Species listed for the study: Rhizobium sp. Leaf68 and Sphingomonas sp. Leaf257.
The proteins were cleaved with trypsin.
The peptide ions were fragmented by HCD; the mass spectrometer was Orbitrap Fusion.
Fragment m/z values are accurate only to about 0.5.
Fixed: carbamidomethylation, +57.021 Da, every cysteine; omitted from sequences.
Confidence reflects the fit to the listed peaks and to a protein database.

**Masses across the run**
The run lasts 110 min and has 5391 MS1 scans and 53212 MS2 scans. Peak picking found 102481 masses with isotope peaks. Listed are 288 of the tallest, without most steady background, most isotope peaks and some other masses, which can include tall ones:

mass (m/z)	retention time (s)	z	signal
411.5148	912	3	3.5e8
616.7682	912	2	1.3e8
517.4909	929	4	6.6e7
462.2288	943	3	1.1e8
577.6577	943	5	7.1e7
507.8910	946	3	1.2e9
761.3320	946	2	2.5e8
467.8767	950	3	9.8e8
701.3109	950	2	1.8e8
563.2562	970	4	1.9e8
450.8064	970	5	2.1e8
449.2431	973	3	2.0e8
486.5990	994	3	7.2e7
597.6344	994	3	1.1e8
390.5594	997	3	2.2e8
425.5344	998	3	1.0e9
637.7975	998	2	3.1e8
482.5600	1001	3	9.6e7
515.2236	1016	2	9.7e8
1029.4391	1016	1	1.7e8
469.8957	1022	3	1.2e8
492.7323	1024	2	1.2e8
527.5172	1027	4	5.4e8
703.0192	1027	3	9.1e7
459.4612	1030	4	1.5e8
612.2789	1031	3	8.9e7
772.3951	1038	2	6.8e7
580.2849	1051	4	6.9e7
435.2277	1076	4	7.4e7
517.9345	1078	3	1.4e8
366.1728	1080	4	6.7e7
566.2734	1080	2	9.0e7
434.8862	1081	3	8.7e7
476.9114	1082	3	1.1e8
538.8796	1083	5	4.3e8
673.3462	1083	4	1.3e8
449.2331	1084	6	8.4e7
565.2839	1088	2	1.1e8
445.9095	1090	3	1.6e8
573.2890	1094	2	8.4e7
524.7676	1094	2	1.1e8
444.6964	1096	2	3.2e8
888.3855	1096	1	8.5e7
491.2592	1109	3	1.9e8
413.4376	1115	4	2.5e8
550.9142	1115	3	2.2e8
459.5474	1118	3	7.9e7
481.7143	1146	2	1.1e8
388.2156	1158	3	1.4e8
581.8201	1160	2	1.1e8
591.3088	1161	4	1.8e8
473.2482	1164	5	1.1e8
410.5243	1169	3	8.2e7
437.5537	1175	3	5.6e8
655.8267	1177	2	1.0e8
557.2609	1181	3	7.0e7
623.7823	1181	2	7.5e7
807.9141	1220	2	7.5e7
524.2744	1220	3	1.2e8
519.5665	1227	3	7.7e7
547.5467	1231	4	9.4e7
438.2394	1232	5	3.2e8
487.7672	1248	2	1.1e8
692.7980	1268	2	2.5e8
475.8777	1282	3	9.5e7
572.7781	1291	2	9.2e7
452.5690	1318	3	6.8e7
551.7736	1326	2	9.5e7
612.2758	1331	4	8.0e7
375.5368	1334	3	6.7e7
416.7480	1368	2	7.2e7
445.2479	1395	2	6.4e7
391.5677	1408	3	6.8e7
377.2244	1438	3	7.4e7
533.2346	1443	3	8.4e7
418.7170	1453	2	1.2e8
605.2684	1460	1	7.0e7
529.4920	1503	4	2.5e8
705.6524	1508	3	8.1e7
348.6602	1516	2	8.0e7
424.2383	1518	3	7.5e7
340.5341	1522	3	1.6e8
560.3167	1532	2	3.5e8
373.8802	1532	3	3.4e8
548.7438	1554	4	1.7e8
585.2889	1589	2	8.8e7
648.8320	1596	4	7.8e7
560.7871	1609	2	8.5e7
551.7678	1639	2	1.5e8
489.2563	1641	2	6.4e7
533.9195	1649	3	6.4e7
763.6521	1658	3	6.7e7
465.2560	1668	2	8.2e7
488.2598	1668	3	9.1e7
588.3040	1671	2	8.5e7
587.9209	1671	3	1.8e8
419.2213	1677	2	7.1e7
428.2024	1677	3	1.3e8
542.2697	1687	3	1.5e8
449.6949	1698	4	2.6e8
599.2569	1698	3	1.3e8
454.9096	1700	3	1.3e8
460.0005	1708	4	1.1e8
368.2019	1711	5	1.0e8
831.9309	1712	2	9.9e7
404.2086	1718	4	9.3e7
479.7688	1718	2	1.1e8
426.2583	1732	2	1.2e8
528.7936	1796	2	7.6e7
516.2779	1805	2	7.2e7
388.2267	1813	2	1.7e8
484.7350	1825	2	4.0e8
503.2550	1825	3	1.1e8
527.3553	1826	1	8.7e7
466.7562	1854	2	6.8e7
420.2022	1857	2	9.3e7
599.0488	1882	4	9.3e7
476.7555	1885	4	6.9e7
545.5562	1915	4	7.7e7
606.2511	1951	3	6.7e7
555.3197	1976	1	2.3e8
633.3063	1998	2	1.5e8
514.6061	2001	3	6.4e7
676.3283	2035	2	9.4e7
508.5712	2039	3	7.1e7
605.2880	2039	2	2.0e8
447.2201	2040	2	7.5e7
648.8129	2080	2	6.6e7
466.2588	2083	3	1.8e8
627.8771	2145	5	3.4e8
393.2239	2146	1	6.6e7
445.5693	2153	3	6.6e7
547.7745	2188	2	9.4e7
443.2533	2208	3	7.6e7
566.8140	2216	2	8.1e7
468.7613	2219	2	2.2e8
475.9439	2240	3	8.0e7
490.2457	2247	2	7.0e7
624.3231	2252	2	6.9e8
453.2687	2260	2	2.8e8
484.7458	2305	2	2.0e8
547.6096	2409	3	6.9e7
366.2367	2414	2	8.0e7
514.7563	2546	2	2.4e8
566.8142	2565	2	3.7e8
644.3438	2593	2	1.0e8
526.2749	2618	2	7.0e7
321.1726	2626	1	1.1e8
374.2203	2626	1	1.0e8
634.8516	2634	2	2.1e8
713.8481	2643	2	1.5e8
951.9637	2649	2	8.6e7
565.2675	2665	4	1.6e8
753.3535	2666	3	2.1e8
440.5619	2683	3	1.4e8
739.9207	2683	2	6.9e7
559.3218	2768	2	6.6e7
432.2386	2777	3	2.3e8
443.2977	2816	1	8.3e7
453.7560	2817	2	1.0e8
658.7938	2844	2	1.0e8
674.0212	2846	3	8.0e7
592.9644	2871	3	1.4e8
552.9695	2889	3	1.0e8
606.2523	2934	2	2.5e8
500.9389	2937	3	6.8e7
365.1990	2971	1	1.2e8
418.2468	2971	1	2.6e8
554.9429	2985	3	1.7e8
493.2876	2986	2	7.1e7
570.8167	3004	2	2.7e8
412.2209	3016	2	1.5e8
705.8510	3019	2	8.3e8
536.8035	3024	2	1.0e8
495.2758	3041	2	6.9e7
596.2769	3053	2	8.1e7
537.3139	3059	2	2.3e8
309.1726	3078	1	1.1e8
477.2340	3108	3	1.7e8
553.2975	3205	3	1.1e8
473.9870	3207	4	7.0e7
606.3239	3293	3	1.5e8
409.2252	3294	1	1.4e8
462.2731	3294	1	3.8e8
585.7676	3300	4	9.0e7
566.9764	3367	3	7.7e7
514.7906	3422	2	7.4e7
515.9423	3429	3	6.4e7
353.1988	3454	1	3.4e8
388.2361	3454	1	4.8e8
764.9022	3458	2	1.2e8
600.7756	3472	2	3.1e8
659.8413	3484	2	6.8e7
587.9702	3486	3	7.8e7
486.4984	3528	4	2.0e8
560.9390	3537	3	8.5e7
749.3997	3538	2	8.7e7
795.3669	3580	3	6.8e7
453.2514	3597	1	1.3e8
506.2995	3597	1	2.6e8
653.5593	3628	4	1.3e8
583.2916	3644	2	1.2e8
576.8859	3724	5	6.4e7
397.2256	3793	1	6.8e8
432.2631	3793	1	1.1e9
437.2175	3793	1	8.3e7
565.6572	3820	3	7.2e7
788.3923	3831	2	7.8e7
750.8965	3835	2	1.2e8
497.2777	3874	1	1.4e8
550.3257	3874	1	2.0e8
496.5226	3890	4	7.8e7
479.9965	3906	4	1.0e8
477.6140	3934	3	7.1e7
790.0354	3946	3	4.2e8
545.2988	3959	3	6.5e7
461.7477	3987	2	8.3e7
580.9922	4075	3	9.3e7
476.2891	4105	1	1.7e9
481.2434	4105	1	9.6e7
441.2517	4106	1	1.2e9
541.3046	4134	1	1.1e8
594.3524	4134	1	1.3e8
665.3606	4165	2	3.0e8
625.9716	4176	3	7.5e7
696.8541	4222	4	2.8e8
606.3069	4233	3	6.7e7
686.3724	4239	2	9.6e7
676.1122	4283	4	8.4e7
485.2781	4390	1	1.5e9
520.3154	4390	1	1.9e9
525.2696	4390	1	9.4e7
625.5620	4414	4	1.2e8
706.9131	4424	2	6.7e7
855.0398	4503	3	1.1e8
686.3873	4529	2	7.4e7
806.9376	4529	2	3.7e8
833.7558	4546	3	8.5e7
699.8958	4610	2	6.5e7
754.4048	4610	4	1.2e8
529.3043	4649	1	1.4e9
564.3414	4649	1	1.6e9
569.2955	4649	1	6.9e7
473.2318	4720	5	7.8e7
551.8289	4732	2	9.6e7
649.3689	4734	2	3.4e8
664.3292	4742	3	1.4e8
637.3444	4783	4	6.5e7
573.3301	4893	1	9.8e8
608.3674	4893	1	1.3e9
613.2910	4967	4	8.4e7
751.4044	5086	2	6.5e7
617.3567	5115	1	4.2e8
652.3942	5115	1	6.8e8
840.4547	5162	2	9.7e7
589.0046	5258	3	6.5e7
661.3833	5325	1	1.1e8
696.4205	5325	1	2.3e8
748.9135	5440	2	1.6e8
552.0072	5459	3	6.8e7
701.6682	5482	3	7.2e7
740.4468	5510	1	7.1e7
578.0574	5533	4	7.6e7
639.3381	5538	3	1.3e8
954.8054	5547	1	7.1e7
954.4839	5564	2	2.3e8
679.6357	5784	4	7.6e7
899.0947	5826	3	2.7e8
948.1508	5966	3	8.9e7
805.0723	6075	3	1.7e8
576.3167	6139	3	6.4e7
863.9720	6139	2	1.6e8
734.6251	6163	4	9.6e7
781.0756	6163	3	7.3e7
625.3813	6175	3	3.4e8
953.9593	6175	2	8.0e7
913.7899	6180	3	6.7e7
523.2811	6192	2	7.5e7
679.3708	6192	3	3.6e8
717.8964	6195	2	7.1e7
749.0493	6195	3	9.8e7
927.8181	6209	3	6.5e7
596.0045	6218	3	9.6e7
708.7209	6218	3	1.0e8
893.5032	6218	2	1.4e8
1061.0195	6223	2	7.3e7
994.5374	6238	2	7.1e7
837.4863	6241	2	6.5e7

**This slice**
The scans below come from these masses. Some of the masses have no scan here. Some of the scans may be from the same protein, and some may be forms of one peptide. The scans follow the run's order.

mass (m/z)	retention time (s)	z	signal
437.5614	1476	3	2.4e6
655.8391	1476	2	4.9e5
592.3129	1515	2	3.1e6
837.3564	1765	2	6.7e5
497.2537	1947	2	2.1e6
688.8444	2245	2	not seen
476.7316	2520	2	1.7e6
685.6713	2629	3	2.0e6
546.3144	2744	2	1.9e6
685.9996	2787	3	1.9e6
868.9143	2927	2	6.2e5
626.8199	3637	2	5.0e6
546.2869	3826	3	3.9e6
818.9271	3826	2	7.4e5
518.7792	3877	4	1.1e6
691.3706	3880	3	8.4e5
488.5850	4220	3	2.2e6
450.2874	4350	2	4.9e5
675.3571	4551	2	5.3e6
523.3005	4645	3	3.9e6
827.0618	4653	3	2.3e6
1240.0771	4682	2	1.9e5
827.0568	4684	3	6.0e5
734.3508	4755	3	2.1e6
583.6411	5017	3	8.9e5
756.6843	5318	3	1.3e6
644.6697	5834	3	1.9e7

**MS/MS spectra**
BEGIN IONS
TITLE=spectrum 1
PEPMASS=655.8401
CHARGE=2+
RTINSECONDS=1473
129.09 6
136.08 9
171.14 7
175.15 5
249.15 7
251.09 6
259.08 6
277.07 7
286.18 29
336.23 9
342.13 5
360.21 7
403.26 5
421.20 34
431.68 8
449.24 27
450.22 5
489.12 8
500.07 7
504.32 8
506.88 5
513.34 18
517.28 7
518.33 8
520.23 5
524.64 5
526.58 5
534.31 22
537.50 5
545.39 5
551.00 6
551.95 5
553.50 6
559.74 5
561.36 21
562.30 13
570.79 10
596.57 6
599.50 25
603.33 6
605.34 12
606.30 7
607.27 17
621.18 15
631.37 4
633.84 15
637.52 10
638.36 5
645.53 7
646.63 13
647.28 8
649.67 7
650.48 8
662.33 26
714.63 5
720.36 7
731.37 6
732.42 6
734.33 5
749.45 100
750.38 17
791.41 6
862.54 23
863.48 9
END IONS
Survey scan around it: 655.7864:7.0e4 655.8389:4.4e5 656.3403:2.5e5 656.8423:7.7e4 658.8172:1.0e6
Matches:
* IGDYISTGSNRK, probability 99%
Protein: TonB-dependent receptor (N4G62_12820, A0ABU5LSJ4, Sphingomonas sanguinis)
Fragment matches: 504.32 [y4]; 561.36 [y5]; 662.33 [y6]; 749.45 [y7]; 862.54 [y8]; 431.68 [y8^2+]; 513.34 [y9^2+]; 570.79 [y10^2+]; 599.50 [y11^2+]; 171.14 [b2]; 286.18 [b3]; 449.24 [b4]; 562.30 [b5]; 129.09 [y1-H2O]; 731.37 [y7-H2O]; 631.37 [b6-H2O]; 421.20 [a4]; 534.31 [a5]; 136.08 [imm(Y)]; 450.22 [b4 iso1]; 863.48 [y8 iso1]

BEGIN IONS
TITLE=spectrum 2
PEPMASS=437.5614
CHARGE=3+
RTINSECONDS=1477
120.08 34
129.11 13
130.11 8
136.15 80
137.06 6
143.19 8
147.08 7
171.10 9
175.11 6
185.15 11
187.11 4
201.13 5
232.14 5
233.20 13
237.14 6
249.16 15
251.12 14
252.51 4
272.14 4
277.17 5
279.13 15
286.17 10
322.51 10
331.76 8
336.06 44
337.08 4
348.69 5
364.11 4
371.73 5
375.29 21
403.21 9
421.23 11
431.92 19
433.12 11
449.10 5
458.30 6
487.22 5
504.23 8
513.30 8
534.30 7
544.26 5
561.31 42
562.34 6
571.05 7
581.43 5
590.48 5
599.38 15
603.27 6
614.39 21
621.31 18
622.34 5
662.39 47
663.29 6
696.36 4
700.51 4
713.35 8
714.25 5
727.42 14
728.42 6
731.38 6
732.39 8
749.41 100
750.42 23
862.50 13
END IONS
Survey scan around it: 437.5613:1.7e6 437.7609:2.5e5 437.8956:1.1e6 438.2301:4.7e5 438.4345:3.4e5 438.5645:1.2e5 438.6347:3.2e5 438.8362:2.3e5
The same neutral mass as scan 1, at another charge and at about the same time. Shared peaks include scan 1's b3, y5, y6, y7, y8, y9^2+, y10^2+ and y11^2+.
Matches:
* IGDYISTGSNRK, probability 99%
Protein: TonB-dependent receptor (N4G62_12820, A0ABU5LSJ4, Sphingomonas sanguinis)
Fragment matches: 147.08 [y1]; 561.31 [y5]; 662.39 [y6]; 331.76 [y6^2+]; 749.41 [y7]; 375.29 [y7^2+]; 862.50 [y8]; 513.30 [y9^2+]; 571.05 [y10^2+]; 599.38 [y11^2+]; 171.10 [b2]; 286.17 [b3]; 129.11 [y1-H2O]; 731.38 [y7-H2O]; 143.19 [a2]; 421.23 [a4]; 534.30 [a5]; 136.15 [imm(Y)]; 663.29 [y6 iso1]

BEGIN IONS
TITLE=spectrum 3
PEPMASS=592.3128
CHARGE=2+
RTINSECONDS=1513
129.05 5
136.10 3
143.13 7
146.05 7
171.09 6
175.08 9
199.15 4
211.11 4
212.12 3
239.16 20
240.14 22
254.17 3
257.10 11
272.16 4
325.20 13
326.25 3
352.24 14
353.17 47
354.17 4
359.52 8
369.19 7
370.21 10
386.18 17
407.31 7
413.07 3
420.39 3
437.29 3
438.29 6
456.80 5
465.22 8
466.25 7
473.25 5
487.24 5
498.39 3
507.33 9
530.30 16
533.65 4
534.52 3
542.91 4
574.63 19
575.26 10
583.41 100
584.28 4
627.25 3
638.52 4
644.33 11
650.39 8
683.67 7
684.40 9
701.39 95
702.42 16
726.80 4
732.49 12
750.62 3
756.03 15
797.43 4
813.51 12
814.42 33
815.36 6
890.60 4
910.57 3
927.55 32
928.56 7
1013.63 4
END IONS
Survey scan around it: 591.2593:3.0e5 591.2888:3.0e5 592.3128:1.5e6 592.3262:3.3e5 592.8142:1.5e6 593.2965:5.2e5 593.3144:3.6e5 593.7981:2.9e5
Matches:
* QQLIGNGSPGGR, probability 99%
Protein: TonB-dependent receptor (N4G62_12820, A0ABU5LSJ4, Sphingomonas sanguinis)
Fragment matches: 175.08 [y1]; 386.18 [y4]; 473.25 [y5]; 530.30 [y6]; 644.33 [y7]; 701.39 [y8]; 814.42 [y9]; 927.55 [y10]; 257.10 [b2]; 370.21 [b3]; 272.16 [y3-NH3]; 369.19 [y4-NH3]; 627.25 [y7-NH3]; 684.40 [y8-NH3]; 797.43 [y9-NH3]; 910.57 [y10-NH3]; 239.16 [b2-H2O]; 240.14 [b2-NH3]; 352.24 [b3-H2O]; 353.17 [b3-NH3]; 465.22 [b4-H2O]; 583.41 [parent-H2O^2+]; 354.17 [b3-NH3 iso1]; 702.42 [y8 iso1]; 815.36 [y9 iso1]; 928.56 [y10 iso1]

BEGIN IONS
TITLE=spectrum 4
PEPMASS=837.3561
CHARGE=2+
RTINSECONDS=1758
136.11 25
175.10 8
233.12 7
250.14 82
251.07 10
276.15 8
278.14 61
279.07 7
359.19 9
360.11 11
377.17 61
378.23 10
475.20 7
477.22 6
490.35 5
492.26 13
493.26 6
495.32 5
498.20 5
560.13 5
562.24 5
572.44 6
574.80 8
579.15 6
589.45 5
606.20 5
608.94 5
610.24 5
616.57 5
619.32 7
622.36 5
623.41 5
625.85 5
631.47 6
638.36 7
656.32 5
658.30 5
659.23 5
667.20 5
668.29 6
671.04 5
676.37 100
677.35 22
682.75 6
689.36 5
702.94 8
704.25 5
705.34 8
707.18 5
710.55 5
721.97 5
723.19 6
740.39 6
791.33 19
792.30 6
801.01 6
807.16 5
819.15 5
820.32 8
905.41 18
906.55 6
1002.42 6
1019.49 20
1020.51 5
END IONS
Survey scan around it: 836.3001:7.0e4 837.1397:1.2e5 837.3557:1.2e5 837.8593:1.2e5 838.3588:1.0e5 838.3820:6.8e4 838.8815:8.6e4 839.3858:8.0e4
Matches:
* NYVDYNNDPSDTTR, probability 99%
Protein: TonB-dependent receptor (N4G62_12820, A0ABU5LSJ4, Sphingomonas sanguinis)
Fragment matches: 175.10 [y1]; 276.15 [y2]; 579.15 [y5]; 676.37 [y6]; 791.33 [y7]; 905.41 [y8]; 1019.49 [y9]; 278.14 [b2]; 562.24 [y5-NH3]; 658.30 [y6-H2O]; 1002.42 [y9-NH3]; 638.36 [b5-NH3]; 250.14 [a2]; 359.19 [b3-H2O or y3-H2O]; 360.11 [b3-NH3 or y3-NH3]; 377.17 [b3 or y3]; 492.26 [y4 or b4]; 136.11 [imm(Y)]; 677.35 [y6 iso1]; 792.30 [y7 iso1]; 906.55 [y8 iso1]; 1020.51 [y9 iso1]

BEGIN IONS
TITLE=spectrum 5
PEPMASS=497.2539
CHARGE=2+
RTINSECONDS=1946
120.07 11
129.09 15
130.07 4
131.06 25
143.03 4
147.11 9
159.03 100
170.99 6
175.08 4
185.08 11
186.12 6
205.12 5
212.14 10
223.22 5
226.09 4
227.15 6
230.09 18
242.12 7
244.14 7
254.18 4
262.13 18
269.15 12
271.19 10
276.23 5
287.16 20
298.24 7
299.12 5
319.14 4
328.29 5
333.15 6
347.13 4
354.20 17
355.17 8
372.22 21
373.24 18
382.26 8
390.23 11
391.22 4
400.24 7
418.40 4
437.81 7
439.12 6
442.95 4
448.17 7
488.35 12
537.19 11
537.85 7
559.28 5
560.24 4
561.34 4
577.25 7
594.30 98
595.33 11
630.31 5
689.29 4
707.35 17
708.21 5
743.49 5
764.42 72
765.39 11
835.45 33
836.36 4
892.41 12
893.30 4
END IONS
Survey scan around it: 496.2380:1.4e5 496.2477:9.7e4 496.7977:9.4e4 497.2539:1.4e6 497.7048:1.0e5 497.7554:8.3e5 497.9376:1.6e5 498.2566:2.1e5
Matches:
* TGAGLGFQDK, probability 99%
Protein: TonB-dependent receptor (N4G62_12820, A0ABU5LSJ4, Sphingomonas sanguinis)
Fragment matches: 147.11 [y1]; 262.13 [y2]; 390.23 [y3]; 537.19 [y4]; 594.30 [y5]; 707.35 [y6]; 354.20 [y6^2+]; 764.42 [y7]; 835.45 [y8]; 892.41 [y9]; 159.03 [b2]; 230.09 [b3]; 287.16 [b4]; 400.24 [b5]; 129.09 [y1-H2O]; 244.14 [y2-H2O]; 577.25 [y5-NH3]; 689.29 [y6-H2O]; 212.14 [b3-H2O]; 269.15 [b4-H2O]; 382.26 [b5-H2O]; 131.06 [a2]; 372.22 [y3-H2O or a5]; 488.35 [parent-H2O^2+]; 120.07 [imm(F)]; 595.33 [y5 iso1]; 708.21 [y6 iso1]; 765.39 [y7 iso1]; 836.36 [y8 iso1]; 893.30 [y9 iso1]

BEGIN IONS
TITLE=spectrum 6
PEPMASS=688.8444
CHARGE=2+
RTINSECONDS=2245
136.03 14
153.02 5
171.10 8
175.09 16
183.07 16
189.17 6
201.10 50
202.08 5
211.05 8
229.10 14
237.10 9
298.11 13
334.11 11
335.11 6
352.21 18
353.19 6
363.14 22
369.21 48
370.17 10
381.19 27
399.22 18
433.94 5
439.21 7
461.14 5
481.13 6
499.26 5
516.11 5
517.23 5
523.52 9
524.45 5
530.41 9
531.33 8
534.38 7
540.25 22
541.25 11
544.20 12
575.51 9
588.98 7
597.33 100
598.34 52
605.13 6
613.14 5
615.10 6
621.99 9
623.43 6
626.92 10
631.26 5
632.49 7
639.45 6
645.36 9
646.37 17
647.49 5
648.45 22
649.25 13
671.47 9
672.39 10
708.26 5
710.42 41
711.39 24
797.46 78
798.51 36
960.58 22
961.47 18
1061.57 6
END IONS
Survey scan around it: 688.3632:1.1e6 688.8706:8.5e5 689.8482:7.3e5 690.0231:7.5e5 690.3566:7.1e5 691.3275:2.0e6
Matches:
* EVSTYSIGGNPPR, probability 99%
Protein: TonB-dependent receptor (N4G62_12820, A0ABU5LSJ4, Sphingomonas sanguinis)
Fragment matches: 175.09 [y1]; 369.21 [y3]; 540.25 [y5]; 597.33 [y6]; 710.42 [y7]; 797.46 [y8]; 960.58 [y9]; 1061.57 [y10]; 229.10 [b2]; 352.21 [y3-NH3]; 211.05 [b2-H2O]; 298.11 [b3-H2O]; 399.22 [b4-H2O]; 201.10 [a2]; 136.03 [imm(Y)]; 353.19 [y3-NH3 iso1]; 370.17 [y3 iso1]; 541.25 [y5 iso1]; 598.34 [y6 iso1]; 711.39 [y7 iso1]; 798.51 [y8 iso1]

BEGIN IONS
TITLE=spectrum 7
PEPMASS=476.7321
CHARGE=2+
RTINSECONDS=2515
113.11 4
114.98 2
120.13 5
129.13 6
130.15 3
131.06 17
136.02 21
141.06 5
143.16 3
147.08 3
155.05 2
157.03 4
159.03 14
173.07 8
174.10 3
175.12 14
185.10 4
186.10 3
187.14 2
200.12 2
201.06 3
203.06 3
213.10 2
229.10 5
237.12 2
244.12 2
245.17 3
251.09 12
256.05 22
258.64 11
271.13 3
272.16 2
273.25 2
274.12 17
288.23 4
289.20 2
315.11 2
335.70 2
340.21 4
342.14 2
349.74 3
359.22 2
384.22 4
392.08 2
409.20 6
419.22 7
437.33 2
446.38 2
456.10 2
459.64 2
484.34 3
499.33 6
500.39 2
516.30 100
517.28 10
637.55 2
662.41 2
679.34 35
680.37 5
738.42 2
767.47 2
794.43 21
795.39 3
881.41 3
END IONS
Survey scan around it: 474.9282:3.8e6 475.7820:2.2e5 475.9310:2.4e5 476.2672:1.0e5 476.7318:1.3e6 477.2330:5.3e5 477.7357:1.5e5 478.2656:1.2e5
Matches:
* ASDYPMLR, probability 99%
Protein: TonB-dependent receptor (N4G62_12820, A0ABU5LSJ4, Sphingomonas sanguinis)
Fragment matches: 175.12 [y1]; 288.23 [y2]; 516.30 [y4]; 258.64 [y4^2+]; 679.34 [y5]; 340.21 [y5^2+]; 794.43 [y6]; 881.41 [y7]; 159.03 [b2]; 274.12 [b3]; 157.03 [y1-H2O]; 271.13 [y2-NH3]; 499.33 [y4-NH3]; 141.06 [b2-H2O]; 256.05 [b3-H2O]; 131.06 [a2]; 409.20 [a4]; 136.02 [imm(Y)]; 500.39 [y4-NH3 iso1]; 517.28 [y4 iso1]; 680.37 [y5 iso1]; 795.39 [y6 iso1]

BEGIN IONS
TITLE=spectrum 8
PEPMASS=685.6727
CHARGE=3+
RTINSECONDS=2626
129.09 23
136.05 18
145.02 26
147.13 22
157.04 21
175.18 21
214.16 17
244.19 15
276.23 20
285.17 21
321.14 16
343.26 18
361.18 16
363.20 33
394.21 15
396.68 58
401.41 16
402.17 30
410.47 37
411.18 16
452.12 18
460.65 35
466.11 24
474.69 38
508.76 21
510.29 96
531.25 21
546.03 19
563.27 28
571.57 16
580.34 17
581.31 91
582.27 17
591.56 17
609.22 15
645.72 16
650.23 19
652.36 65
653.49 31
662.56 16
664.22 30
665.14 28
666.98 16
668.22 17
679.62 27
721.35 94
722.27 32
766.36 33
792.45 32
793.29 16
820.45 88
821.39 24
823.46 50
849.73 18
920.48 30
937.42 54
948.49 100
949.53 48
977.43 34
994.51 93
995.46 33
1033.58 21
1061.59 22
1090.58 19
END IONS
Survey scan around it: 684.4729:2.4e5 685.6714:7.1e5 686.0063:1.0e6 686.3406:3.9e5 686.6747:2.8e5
Matches:
* YRNETGVQIGNGNAAFSTR, probability 99%
Protein: TonB-dependent receptor (N4G62_12820, A0ABU5LSJ4, Sphingomonas sanguinis)
Fragment matches: 175.18 [y1]; 276.23 [y2]; 363.20 [y3]; 510.29 [y4]; 581.31 [y5]; 652.36 [y6]; 766.36 [y7]; 823.46 [y8]; 937.42 [y9]; 994.51 [y10]; 668.22 [y13^2+]; 563.27 [b4]; 664.22 [b5]; 721.35 [b6]; 361.18 [b6^2+]; 820.45 [b7]; 411.18 [b7^2+]; 948.49 [b8]; 474.69 [b8^2+]; 1061.59 [b9]; 531.25 [b9^2+]; 920.48 [a8 or y9-NH3]; 1090.58 [y11-NH3 or a10]; 136.05 [imm(Y)]; 582.27 [y5 iso1]; 653.49 [y6 iso1]; 722.27 [b6 iso1]; 821.39 [b7 iso1]; 949.53 [b8 iso1]; 995.46 [y10 iso1]

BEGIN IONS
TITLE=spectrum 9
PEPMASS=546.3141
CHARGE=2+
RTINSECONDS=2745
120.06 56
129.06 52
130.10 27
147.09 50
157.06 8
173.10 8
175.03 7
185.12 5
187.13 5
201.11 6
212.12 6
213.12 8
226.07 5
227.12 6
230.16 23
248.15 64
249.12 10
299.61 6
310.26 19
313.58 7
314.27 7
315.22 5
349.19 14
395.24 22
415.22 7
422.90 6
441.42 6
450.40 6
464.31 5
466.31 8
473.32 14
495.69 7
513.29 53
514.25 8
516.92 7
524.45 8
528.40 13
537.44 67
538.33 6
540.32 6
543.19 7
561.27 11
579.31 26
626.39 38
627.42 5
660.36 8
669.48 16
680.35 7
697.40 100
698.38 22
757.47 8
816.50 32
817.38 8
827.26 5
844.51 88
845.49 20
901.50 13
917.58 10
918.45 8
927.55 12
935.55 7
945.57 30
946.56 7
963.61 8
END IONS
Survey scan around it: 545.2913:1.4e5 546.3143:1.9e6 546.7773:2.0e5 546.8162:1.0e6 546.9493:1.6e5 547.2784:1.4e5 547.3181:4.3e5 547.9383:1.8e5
Matches:
* RQLDLAFTK, probability 99%
Protein: TonB-dependent receptor (N4G62_12820, A0ABU5LSJ4, Sphingomonas sanguinis)
Fragment matches: 147.09 [y1]; 248.15 [y2]; 395.24 [y3]; 466.31 [y4]; 579.31 [y5]; 935.55 [y8]; 513.29 [b4]; 626.39 [b5]; 697.40 [b6]; 349.19 [b6^2+]; 844.51 [b7]; 945.57 [b8]; 473.32 [b8^2+]; 230.16 [y2-H2O]; 561.27 [y5-H2O]; 680.35 [b6-NH3]; 927.55 [b8-H2O]; 129.06 [a1]; 917.58 [y8-H2O or a8]; 537.44 [parent-H2O^2+]; 120.06 [imm(F)]; 514.25 [b4 iso1]; 627.42 [b5 iso1]; 698.38 [b6 iso1]; 845.49 [b7 iso1]; 946.56 [b8 iso1]

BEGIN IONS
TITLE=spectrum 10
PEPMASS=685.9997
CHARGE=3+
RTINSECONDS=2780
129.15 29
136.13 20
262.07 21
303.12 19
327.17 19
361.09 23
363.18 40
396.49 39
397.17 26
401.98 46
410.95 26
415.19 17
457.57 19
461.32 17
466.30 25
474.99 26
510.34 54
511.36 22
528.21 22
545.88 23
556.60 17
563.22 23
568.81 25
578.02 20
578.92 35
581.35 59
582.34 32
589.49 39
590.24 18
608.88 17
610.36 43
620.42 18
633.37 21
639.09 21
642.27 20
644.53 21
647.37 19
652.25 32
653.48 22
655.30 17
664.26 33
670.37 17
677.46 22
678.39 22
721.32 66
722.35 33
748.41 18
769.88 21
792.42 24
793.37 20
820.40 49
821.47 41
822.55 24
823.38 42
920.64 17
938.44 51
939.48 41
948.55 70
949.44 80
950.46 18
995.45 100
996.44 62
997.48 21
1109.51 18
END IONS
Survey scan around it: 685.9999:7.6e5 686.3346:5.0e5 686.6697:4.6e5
Relative to scan 8, this peptide measures about 0.98 Da heavier. Shared peaks include that scan's b7^2+, b8, b8^2+, y3, y4, y5, y6 and y8.
Matches:
* YRNETGVQIGN(+0.98)GNAAFSTR, probability 90%
Protein: TonB-dependent receptor (N4G62_12820, A0ABU5LSJ4, Sphingomonas sanguinis)
Fragment matches: 363.18 [y3]; 510.34 [y4]; 581.35 [y5]; 652.25 [y6]; 823.38 [y8]; 938.44 [y9]; 995.45 [y10]; 563.22 [b4]; 664.26 [b5]; 721.32 [b6]; 361.09 [b6^2+]; 820.40 [b7]; 410.95 [b7^2+]; 948.55 [b8]; 474.99 [b8^2+]; 748.41 [y7-H2O]; 545.88 [y11-H2O^2+]; 303.12 [b2-NH3]; 647.37 [b5-NH3]; 792.42 [a7]; 136.13 [imm(Y)]; 511.36 [y4 iso1]; 722.35 [b6 iso1]; 996.44 [y10 iso1]

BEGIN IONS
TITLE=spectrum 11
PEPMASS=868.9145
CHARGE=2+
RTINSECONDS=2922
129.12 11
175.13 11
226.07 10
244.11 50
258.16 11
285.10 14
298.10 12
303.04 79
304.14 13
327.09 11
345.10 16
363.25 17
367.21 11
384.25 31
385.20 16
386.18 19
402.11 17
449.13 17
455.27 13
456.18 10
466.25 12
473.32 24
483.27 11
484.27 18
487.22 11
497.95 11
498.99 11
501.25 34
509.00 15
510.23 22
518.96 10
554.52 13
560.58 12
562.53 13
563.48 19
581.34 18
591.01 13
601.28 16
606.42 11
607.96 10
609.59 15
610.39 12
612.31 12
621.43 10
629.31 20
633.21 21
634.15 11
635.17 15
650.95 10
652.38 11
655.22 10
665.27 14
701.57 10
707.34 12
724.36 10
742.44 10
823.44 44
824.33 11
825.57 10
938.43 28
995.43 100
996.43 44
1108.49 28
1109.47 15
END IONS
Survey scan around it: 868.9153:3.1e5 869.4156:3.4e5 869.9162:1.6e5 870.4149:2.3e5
Compared with scan 10, this peptide measures about 319.16 Da lighter. The peaks in common include that scan's y3, y4, y5, y6, y8, y9 and y10. Shifted by that mass: scan 10's b4 to 244.11 (b2 here), b5 to 345.10 (b3 here), b6 to 402.11 (b4 here), b7 to 501.25 (b5 here), b8 to 629.31 (b6 here).
Matches:
* NETGVQIGN(+0.98)GNAAFSTR, probability 98%
Protein: TonB-dependent receptor (N4G62_12820, A0ABU5LSJ4, Sphingomonas sanguinis)
Fragment matches: 175.13 [y1]; 363.25 [y3]; 510.23 [y4]; 581.34 [y5]; 652.38 [y6]; 823.44 [y8]; 938.43 [y9]; 995.43 [y10]; 1108.49 [y11]; 244.11 [b2]; 345.10 [b3]; 402.11 [b4]; 501.25 [b5]; 629.31 [b6]; 742.44 [b7]; 258.16 [y2-H2O]; 226.07 [b2-H2O]; 327.09 [b3-H2O]; 384.25 [b4-H2O]; 483.27 [b5-H2O]; 484.27 [b5-NH3]; 612.31 [b6-NH3]; 724.36 [b7-H2O]; 473.32 [a5]; 601.28 [a6]; 824.33 [y8 iso1]; 996.43 [y10 iso1]; 1109.47 [y11 iso1]

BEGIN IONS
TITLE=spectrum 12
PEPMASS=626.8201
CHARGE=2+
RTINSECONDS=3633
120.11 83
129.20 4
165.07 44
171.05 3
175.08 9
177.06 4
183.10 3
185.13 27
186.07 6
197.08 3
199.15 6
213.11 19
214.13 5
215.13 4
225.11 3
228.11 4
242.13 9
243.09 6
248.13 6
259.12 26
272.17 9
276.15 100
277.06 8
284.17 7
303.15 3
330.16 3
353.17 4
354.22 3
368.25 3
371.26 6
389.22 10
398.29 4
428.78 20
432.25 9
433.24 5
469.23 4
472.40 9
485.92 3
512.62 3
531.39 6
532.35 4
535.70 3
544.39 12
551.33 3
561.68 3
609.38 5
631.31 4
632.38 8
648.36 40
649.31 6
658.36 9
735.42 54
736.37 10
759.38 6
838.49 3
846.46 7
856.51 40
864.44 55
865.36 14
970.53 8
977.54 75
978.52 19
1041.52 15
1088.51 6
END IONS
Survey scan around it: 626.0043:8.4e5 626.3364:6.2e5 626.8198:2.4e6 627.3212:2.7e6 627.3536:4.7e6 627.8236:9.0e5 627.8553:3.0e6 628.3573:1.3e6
Matches:
* FQIESPTFQR, probability 99%
Protein: TonB-dependent receptor (N4G62_12820, A0ABU5LSJ4, Sphingomonas sanguinis)
Fragment matches: 175.08 [y1]; 303.15 [y2]; 551.33 [y4]; 648.36 [y5]; 735.42 [y6]; 368.25 [y6^2+]; 864.44 [y7]; 977.54 [y8]; 276.15 [b2]; 389.22 [b3]; 432.25 [y3-H2O]; 631.31 [y5-NH3]; 846.46 [y7-H2O]; 1088.51 [y9-NH3]; 544.39 [y9-H2O^2+]; 259.12 [b2-NH3]; 371.26 [b3-H2O]; 248.13 [a2]; 649.31 [y5 iso1]; 736.37 [y6 iso1]; 865.36 [y7 iso1]; 978.52 [y8 iso1]

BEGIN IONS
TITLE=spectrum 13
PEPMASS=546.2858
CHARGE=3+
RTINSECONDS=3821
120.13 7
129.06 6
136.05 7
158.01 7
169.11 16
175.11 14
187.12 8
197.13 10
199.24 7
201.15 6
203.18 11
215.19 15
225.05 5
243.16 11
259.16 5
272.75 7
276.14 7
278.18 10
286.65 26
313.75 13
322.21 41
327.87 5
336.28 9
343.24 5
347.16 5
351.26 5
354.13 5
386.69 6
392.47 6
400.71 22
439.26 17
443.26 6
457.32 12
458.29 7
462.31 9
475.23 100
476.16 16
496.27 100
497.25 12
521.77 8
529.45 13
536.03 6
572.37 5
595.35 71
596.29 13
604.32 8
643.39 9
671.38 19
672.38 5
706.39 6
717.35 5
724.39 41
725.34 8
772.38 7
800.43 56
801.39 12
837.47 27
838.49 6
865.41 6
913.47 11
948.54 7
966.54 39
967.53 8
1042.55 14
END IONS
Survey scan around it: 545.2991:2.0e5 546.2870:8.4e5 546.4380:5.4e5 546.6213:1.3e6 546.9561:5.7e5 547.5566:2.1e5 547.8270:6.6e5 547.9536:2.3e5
Matches:
* GRFNPVELEVGYTR, probability 99%
Protein: TonB-dependent receptor (N4G62_12820, A0ABU5LSJ4, Sphingomonas sanguinis)
Fragment matches: 175.11 [y1]; 276.14 [y2]; 439.26 [y3]; 496.27 [y4]; 595.35 [y5]; 724.39 [y6]; 837.47 [y7]; 966.54 [y8]; 475.23 [b4]; 572.37 [b5]; 286.65 [b5^2+]; 671.38 [b6]; 336.28 [b6^2+]; 800.43 [b7]; 400.71 [b7^2+]; 913.47 [b8]; 1042.55 [b9]; 521.77 [b9^2+]; 158.01 [y1-NH3]; 259.16 [y2-NH3]; 706.39 [y6-H2O]; 948.54 [y8-H2O]; 197.13 [b2-NH3]; 343.24 [b3-H2O]; 643.39 [a6]; 457.32 [b8^2+ or b4-H2O]; 120.13 [imm(F)]; 136.05 [imm(Y)]; 476.16 [b4 iso1]; 497.25 [y4 iso1]; 596.29 [y5 iso1]; 725.34 [y6 iso1]; 801.39 [b7 iso1]; 838.49 [y7 iso1]; 967.53 [y8 iso1]

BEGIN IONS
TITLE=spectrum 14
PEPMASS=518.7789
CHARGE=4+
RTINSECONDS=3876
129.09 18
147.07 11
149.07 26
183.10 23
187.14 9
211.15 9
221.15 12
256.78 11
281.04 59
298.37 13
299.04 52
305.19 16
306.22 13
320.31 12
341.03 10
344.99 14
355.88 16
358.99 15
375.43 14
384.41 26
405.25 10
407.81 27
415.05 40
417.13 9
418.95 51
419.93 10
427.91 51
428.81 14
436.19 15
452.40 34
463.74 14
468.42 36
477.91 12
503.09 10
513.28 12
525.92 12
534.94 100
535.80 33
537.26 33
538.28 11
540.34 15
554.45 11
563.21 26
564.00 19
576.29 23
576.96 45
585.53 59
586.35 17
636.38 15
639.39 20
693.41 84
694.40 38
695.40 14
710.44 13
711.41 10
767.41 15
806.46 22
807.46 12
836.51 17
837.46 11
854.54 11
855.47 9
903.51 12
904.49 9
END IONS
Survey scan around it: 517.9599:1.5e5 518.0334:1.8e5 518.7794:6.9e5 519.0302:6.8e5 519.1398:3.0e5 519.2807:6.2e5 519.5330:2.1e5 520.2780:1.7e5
Matches:
* HRFVVAGSVDTPLGVTMSAK, probability 99%
Protein: TonB-dependent receptor (N4G62_12820, A0ABU5LSJ4, Sphingomonas sanguinis)
Fragment matches: 147.07 [y1]; 305.19 [y3]; 436.19 [y4]; 537.26 [y5]; 636.38 [y6]; 693.41 [y7]; 806.46 [y8]; 903.51 [y9]; 452.40 [y9^2+]; 503.09 [y10^2+]; 221.15 [b3^2+]; 540.34 [b4]; 639.39 [b5]; 320.31 [b5^2+]; 710.44 [b6]; 355.88 [b6^2+]; 767.41 [b7]; 384.41 [b7^2+]; 854.54 [b8]; 427.91 [b8^2+]; 534.94 [b10^2+]; 585.53 [b11^2+]; 129.09 [y1-H2O]; 836.51 [b8-H2O]; 538.28 [y5 iso1]; 694.40 [y7 iso1]; 807.46 [y8 iso1]; 837.46 [b8-H2O iso1]; 904.49 [y9 iso1]

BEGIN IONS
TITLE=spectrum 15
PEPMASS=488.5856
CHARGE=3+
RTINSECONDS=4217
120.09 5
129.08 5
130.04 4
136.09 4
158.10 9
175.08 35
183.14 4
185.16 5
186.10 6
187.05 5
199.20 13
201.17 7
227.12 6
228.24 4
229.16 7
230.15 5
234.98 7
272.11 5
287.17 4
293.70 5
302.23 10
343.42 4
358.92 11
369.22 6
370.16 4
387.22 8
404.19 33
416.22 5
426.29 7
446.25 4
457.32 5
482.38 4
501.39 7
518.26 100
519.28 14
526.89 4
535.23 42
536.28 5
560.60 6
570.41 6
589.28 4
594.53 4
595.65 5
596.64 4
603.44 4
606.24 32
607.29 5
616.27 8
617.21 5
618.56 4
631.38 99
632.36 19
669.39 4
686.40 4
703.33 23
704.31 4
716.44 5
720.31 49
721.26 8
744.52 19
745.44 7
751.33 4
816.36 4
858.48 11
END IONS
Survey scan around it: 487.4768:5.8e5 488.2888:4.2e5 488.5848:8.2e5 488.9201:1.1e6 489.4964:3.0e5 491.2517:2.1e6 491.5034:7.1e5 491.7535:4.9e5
Matches:
* FRVDIINAMNDR, probability 98%
Protein: TonB-dependent receptor (N4G62_12820, A0ABU5LSJ4, Sphingomonas sanguinis)
Fragment matches: 175.08 [y1]; 404.19 [y3]; 535.23 [y4]; 606.24 [y5]; 720.31 [y6]; 518.26 [b4]; 631.38 [b5]; 744.52 [b6]; 858.48 [b7]; 158.10 [y1-NH3]; 272.11 [y2-H2O]; 589.28 [y5-NH3]; 703.33 [y6-NH3]; 287.17 [b2-NH3]; 519.28 [b4 iso1]; 536.28 [y4 iso1]; 607.29 [y5 iso1]; 632.36 [b5 iso1]; 704.31 [y6-NH3 iso1]; 721.26 [y6 iso1]; 745.44 [b6 iso1]

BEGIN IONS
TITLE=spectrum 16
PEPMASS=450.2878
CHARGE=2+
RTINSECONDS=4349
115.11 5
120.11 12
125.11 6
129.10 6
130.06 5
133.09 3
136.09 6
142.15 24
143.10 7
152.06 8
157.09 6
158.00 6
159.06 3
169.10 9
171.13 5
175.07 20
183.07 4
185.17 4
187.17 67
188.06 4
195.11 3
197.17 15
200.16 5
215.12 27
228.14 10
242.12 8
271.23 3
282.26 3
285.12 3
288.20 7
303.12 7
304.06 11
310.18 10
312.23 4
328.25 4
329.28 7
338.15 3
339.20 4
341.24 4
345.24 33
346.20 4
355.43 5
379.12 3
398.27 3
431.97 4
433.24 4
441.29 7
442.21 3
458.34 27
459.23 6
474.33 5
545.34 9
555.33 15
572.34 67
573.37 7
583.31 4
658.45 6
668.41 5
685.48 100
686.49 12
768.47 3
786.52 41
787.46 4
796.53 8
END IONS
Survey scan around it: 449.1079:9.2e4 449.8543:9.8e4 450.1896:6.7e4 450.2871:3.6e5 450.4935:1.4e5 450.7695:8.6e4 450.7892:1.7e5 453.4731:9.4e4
Matches:
* LTLNLGLR, probability 99%
Protein: TonB-dependent receptor (N4G62_12820, A0ABU5LSJ4, Sphingomonas sanguinis)
Fragment matches: 175.07 [y1]; 288.20 [y2]; 345.24 [y3]; 458.34 [y4]; 572.34 [y5]; 685.48 [y6]; 786.52 [y7]; 215.12 [b2]; 328.25 [b3]; 555.33 [b5]; 157.09 [y1-H2O]; 271.23 [y2-NH3]; 668.41 [y6-NH3]; 768.47 [y7-H2O]; 197.17 [b2-H2O]; 310.18 [b3-H2O]; 187.17 [a2]; 459.23 [y4 iso1]; 573.37 [y5 iso1]; 686.49 [y6 iso1]; 787.46 [y7 iso1]

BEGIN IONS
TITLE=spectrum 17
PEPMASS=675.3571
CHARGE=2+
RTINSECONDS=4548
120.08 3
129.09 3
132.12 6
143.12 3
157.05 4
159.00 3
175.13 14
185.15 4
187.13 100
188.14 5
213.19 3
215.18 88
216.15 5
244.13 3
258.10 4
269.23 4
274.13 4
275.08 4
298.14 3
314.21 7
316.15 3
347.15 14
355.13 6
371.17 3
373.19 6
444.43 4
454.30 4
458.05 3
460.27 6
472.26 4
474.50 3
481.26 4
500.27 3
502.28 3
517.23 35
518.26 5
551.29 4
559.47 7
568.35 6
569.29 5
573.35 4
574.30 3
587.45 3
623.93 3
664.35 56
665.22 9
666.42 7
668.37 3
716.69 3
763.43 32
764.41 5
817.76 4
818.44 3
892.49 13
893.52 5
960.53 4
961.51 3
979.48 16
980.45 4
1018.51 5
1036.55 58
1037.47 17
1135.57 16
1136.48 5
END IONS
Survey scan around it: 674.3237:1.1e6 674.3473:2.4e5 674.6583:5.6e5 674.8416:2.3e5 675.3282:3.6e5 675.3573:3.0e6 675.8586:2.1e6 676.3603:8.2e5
Matches:
* TLVGSEVFGLGDR, probability 99%
Protein: TonB-dependent receptor (N4G62_12820, A0ABU5LSJ4, Sphingomonas sanguinis)
Fragment matches: 175.13 [y1]; 347.15 [y3]; 460.27 [y4]; 517.23 [y5]; 664.35 [y6]; 763.43 [y7]; 892.49 [y8]; 979.48 [y9]; 1036.55 [y10]; 1135.57 [y11]; 568.35 [y11^2+]; 215.18 [b2]; 314.21 [b3]; 371.17 [b4]; 587.45 [b6]; 157.05 [y1-H2O]; 500.27 [y5-NH3]; 1018.51 [y10-H2O]; 668.37 [b7-H2O]; 187.13 [a2]; 120.08 [imm(F)]; 518.26 [y5 iso1]; 665.22 [y6 iso1]; 764.41 [y7 iso1]; 893.52 [y8 iso1]; 980.45 [y9 iso1]; 1037.47 [y10 iso1]; 1136.48 [y11 iso1]

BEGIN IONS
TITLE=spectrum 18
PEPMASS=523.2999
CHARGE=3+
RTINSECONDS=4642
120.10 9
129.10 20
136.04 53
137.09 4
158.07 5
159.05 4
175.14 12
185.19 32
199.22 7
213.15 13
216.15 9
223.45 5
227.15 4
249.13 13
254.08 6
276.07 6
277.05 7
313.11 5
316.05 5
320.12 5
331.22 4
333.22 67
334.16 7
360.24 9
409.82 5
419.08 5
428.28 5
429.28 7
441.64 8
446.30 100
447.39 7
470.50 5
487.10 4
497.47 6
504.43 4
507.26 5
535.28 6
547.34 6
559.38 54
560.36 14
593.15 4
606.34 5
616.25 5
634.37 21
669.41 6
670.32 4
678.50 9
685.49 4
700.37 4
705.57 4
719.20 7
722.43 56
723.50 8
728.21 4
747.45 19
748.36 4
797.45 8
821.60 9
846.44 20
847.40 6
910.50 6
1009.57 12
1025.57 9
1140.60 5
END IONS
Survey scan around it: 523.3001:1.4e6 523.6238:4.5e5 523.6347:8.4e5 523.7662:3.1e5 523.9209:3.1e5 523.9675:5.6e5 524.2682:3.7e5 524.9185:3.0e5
Matches:
* IVSKDGFVYLLGTR, probability 99%
Protein: TonB-dependent receptor (N4G62_12820, A0ABU5LSJ4, Sphingomonas sanguinis)
Fragment matches: 175.14 [y1]; 276.07 [y2]; 333.22 [y3]; 446.30 [y4]; 559.38 [y5]; 722.43 [y6]; 821.60 [y7]; 1025.57 [y9]; 1140.60 [y10]; 678.50 [y12^2+]; 213.15 [b2]; 747.45 [b7]; 846.44 [b8]; 1009.57 [b9]; 429.28 [y4-NH3]; 669.41 [y12-H2O^2+]; 185.19 [a2]; 120.10 [imm(F)]; 136.04 [imm(Y)]; 447.39 [y4 iso1]; 560.36 [y5 iso1]; 723.50 [y6 iso1]; 748.36 [b7 iso1]; 847.40 [b8 iso1]

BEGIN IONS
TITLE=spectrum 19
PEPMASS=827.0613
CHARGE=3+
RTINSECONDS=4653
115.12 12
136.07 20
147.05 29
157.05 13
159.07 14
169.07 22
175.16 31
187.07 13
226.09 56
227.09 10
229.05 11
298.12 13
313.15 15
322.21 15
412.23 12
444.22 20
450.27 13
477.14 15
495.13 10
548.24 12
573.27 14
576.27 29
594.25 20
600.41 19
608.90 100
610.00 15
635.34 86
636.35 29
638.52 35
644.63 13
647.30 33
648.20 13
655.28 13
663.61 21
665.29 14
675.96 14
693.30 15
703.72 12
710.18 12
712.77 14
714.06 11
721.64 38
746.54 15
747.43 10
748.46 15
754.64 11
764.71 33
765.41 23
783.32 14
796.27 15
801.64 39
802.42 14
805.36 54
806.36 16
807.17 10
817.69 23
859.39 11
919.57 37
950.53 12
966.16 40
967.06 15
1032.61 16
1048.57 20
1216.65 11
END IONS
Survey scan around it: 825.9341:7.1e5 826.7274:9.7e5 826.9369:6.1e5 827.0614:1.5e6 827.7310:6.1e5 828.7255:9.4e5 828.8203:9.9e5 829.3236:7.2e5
Matches:
* VSYEDVAWSPQPAENGIGQQFR via the M+1 peak, probability 98%
Protein: TonB-dependent receptor (N4G62_12820, A0ABU5LSJ4, Sphingomonas sanguinis)
Fragment matches: 175.16 [y1]; 322.21 [y2]; 450.27 [y3]; 635.34 [y5]; 748.46 [y6]; 805.36 [y7]; 919.57 [y8]; 1048.57 [y9]; 1216.65 [y11]; 608.90 [y11^2+]; 721.64 [y13^2+]; 764.71 [y14^2+]; 187.07 [b2]; 594.25 [b5]; 693.30 [b6]; 950.53 [b8]; 169.07 [b2-H2O]; 576.27 [b5-H2O]; 136.07 [imm(Y)]; 159.07 [imm(W)]; 636.35 [y5 iso1]; 806.36 [y7 iso1]

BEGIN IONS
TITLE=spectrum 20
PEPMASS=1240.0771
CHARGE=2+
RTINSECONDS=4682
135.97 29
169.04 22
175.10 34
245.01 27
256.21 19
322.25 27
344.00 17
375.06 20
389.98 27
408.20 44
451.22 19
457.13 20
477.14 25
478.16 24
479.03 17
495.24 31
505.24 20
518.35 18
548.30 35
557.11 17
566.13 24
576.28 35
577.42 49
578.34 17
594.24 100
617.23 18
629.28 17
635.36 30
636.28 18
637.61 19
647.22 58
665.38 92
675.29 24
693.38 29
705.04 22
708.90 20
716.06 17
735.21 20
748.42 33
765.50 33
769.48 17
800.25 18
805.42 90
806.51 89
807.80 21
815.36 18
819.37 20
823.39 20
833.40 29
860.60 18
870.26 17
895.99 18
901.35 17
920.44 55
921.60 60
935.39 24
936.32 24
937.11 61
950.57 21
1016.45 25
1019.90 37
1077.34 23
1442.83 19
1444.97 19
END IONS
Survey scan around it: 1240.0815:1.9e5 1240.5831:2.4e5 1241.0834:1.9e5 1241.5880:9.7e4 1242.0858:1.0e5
Matches:
* VSYEDVAWSPQPAEN(+0.98)GIGQQFR, probability 95%
Protein: TonB-dependent receptor (N4G62_12820, A0ABU5LSJ4, Sphingomonas sanguinis)
Fragment matches: 175.10 [y1]; 578.34 [y4]; 635.36 [y5]; 748.42 [y6]; 805.42 [y7]; 920.44 [y8]; 1442.83 [y13]; 765.50 [y14^2+]; 594.24 [b5]; 693.38 [b6]; 950.57 [b8]; 617.23 [y5-H2O]; 169.04 [b2-H2O]; 576.28 [b5-H2O]; 675.29 [b6-H2O]; 451.22 [a4]; 322.25 [y2 or a3]; 135.97 [imm(Y)]

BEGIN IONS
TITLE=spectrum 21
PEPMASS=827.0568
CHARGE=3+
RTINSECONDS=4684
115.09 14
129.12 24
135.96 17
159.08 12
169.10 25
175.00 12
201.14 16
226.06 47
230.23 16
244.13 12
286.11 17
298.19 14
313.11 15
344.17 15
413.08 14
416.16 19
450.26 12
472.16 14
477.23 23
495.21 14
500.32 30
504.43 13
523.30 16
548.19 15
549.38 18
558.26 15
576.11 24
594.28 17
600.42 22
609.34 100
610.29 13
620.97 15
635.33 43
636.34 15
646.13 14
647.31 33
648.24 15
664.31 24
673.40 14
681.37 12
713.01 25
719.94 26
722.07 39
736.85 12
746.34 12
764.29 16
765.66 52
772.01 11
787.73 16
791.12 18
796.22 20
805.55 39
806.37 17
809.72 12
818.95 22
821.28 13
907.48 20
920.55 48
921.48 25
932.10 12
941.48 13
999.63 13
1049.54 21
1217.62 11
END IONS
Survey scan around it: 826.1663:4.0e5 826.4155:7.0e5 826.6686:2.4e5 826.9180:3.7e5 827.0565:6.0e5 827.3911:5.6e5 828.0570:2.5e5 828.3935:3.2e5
Same neutral mass as scan 20, in a different charge state and at about the same time. Shared peaks include scan 20's b5, y1, y5, y7, y8 and y14^2+.
Matches:
* VSYEDVAWSPQPAEN(+0.98)GIGQQFR, probability 95%
Protein: TonB-dependent receptor (N4G62_12820, A0ABU5LSJ4, Sphingomonas sanguinis)
Fragment matches: 175.00 [y1]; 450.26 [y3]; 226.06 [y3^2+]; 635.33 [y5]; 805.55 [y7]; 920.55 [y8]; 1049.54 [y9]; 1217.62 [y11]; 609.34 [y11^2+]; 673.40 [y12^2+]; 722.07 [y13^2+]; 765.66 [y14^2+]; 594.28 [b5]; 764.29 [b7]; 169.10 [b2-H2O]; 746.34 [b7-H2O]; 821.28 [parent-H2O^3+]; 135.96 [imm(Y)]; 159.08 [imm(W)]; 636.34 [y5 iso1]; 806.37 [y7 iso1]; 921.48 [y8 iso1]

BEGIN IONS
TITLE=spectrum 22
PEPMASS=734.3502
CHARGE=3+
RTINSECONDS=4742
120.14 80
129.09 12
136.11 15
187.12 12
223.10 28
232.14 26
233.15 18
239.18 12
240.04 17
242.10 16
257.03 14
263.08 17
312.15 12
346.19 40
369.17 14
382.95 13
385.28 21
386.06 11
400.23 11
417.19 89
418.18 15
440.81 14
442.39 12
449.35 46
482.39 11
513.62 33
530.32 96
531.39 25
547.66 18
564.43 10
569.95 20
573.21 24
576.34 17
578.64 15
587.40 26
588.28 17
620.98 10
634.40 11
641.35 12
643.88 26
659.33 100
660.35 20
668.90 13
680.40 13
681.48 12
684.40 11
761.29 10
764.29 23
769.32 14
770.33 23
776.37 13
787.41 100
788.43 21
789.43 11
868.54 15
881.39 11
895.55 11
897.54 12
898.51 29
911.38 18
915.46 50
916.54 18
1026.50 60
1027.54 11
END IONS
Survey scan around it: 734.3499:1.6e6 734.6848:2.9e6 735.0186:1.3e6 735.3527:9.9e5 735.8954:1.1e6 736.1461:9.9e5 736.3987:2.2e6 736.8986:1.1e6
Matches:
* SYDRNQFDFLQQELANGR, probability 99%
Protein: TonB-dependent receptor (N4G62_12820, A0ABU5LSJ4, Sphingomonas sanguinis)
Fragment matches: 232.14 [y2]; 346.19 [y3]; 417.19 [y4]; 530.32 [y5]; 659.33 [y6]; 787.41 [y7]; 915.46 [y8]; 764.29 [b6]; 382.95 [b6^2+]; 911.38 [b7]; 1026.50 [b8]; 513.62 [b8^2+]; 587.40 [b9^2+]; 643.88 [b10^2+]; 400.23 [y4-NH3]; 641.35 [y6-H2O]; 770.33 [y7-NH3]; 223.10 [a2]; 120.14 [imm(F)]; 136.11 [imm(Y)]; 418.18 [y4 iso1]; 531.39 [y5 iso1]; 660.35 [y6 iso1]; 788.43 [y7 iso1]; 916.54 [y8 iso1]; 1027.54 [b8 iso1]

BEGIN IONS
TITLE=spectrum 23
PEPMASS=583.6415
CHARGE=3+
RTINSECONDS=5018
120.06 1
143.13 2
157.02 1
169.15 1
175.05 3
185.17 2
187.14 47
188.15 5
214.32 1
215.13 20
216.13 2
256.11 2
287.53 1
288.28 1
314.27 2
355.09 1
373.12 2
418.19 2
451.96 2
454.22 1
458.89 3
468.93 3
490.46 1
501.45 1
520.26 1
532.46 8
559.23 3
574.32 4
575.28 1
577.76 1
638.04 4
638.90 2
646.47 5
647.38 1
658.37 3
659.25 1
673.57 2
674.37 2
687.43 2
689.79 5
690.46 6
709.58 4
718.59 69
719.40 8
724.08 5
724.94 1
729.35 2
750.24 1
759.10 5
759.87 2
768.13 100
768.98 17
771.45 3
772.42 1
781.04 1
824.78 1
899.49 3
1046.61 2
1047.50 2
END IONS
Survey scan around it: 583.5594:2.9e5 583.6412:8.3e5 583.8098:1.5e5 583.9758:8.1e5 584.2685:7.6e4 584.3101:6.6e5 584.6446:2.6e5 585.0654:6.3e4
Relative to scan 17, this peptide measures about 399.20 Da heavier. Shared peaks include that scan's b2 and y1. Moved by the same mass, divided by the ion's charge: that scan's y11^2+ to 768.13 (y14^2+ here).
Matches:
* TLVGSEVFGLGDRWGR, probability 99%
Protein: TonB-dependent receptor (N4G62_12820, A0ABU5LSJ4, Sphingomonas sanguinis)
Fragment matches: 175.05 [y1]; 418.19 [y3]; 574.32 [y4]; 458.89 [y8^2+]; 532.46 [y9^2+]; 646.47 [y11^2+]; 689.79 [y12^2+]; 718.59 [y13^2+]; 768.13 [y14^2+]; 215.13 [b2]; 729.35 [y6-NH3]; 899.49 [y8-NH3]; 187.14 [a2]; 575.28 [y4 iso1]

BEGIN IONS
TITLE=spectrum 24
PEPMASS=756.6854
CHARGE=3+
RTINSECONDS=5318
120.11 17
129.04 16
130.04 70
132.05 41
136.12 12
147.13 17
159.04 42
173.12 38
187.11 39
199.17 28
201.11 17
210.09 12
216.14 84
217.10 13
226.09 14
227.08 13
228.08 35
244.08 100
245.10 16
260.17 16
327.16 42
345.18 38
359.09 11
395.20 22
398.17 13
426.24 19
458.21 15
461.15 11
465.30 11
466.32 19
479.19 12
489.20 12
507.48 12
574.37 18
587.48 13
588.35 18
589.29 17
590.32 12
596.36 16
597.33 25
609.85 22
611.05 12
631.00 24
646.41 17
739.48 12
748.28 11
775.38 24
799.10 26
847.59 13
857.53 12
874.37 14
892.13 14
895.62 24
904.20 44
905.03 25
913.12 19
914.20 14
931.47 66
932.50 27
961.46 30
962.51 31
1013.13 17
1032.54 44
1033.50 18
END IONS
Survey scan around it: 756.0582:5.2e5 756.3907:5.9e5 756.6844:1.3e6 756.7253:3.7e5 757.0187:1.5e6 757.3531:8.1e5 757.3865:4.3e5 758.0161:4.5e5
Matches:
* GWTVQDDFTWTGVENHTFK, probability 99%
Protein: TonB-dependent receptor (N4G62_12820, A0ABU5LSJ4, Sphingomonas sanguinis)
Fragment matches: 147.13 [y1]; 395.20 [y3]; 646.41 [y5]; 775.38 [y6]; 874.37 [y7]; 931.47 [y8]; 1032.54 [y9]; 913.12 [y15^2+]; 962.51 [y16^2+]; 1013.13 [y17^2+]; 244.08 [b2]; 345.18 [b3]; 173.12 [b3^2+]; 226.09 [b2-H2O]; 327.16 [b3-H2O]; 426.24 [b4-H2O]; 216.14 [a2]; 609.85 [y10^2+ or b10-H2O^2+]; 120.11 [imm(F)]; 159.04 [imm(W)]; 932.50 [y8 iso1]; 1033.50 [y9 iso1]

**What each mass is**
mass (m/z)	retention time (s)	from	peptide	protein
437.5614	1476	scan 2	IGDYISTGSNRK	TonB-dependent receptor (A0ABU5LSJ4)
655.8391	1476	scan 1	IGDYISTGSNRK	TonB-dependent receptor (A0ABU5LSJ4)
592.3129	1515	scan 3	QQLIGNGSPGGR	TonB-dependent receptor (A0ABU5LSJ4)
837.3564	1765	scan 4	NYVDYNNDPSDTTR	TonB-dependent receptor (A0ABU5LSJ4)
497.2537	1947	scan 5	TGAGLGFQDK	TonB-dependent receptor (A0ABU5LSJ4)
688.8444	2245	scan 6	EVSTYSIGGNPPR	TonB-dependent receptor (A0ABU5LSJ4)
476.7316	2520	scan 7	ASDYPMLR	TonB-dependent receptor (A0ABU5LSJ4)
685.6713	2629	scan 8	YRNETGVQIGNGNAAFSTR	TonB-dependent receptor (A0ABU5LSJ4)
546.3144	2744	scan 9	RQLDLAFTK	TonB-dependent receptor (A0ABU5LSJ4)
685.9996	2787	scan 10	YRNETGVQIGN(+0.98)GNAAFSTR	TonB-dependent receptor (A0ABU5LSJ4)
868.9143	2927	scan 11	NETGVQIGN(+0.98)GNAAFSTR	TonB-dependent receptor (A0ABU5LSJ4)
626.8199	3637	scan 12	FQIESPTFQR	TonB-dependent receptor (A0ABU5LSJ4)
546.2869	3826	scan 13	GRFNPVELEVGYTR	TonB-dependent receptor (A0ABU5LSJ4)
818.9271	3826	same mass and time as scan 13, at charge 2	GRFNPVELEVGYTR	TonB-dependent receptor (A0ABU5LSJ4)
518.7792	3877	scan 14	HRFVVAGSVDTPLGVTMSAK	TonB-dependent receptor (A0ABU5LSJ4)
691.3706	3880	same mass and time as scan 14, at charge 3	HRFVVAGSVDTPLGVTMSAK	TonB-dependent receptor (A0ABU5LSJ4)
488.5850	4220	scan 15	FRVDIINAMNDR	TonB-dependent receptor (A0ABU5LSJ4)
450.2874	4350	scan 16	LTLNLGLR	TonB-dependent receptor (A0ABU5LSJ4)
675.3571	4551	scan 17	TLVGSEVFGLGDR	TonB-dependent receptor (A0ABU5LSJ4)
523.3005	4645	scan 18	IVSKDGFVYLLGTR	TonB-dependent receptor (A0ABU5LSJ4)
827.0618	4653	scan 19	VSYEDVAWSPQPAENGIGQQFR via the M+1 peak	TonB-dependent receptor (A0ABU5LSJ4)
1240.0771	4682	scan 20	VSYEDVAWSPQPAEN(+0.98)GIGQQFR	TonB-dependent receptor (A0ABU5LSJ4)
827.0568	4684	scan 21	VSYEDVAWSPQPAEN(+0.98)GIGQQFR	TonB-dependent receptor (A0ABU5LSJ4)
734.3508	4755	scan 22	SYDRNQFDFLQQELANGR	TonB-dependent receptor (A0ABU5LSJ4)
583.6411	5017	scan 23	TLVGSEVFGLGDRWGR	TonB-dependent receptor (A0ABU5LSJ4)
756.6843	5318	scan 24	GWTVQDDFTWTGVENHTFK	TonB-dependent receptor (A0ABU5LSJ4)
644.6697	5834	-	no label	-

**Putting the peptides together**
- Scans 1, 2, 3, 4, 5, 6, 7, 8, 9, 10, 11, 12, 13, 14, 15, 16, 17, 18, 19, 20, 21, 22, 23 and 24: 20 peptides of TonB-dependent receptor (N4G62_12820, A0ABU5LSJ4, Sphingomonas sanguinis). These scans cover residues 395-413, 440-461, 478-487, 491-509, 585-592, 629-640, 671-688, 725-736, 759-786, 876-883, 890-919, 931-955, 970-995 and 1005-1017 of its 1027 residues.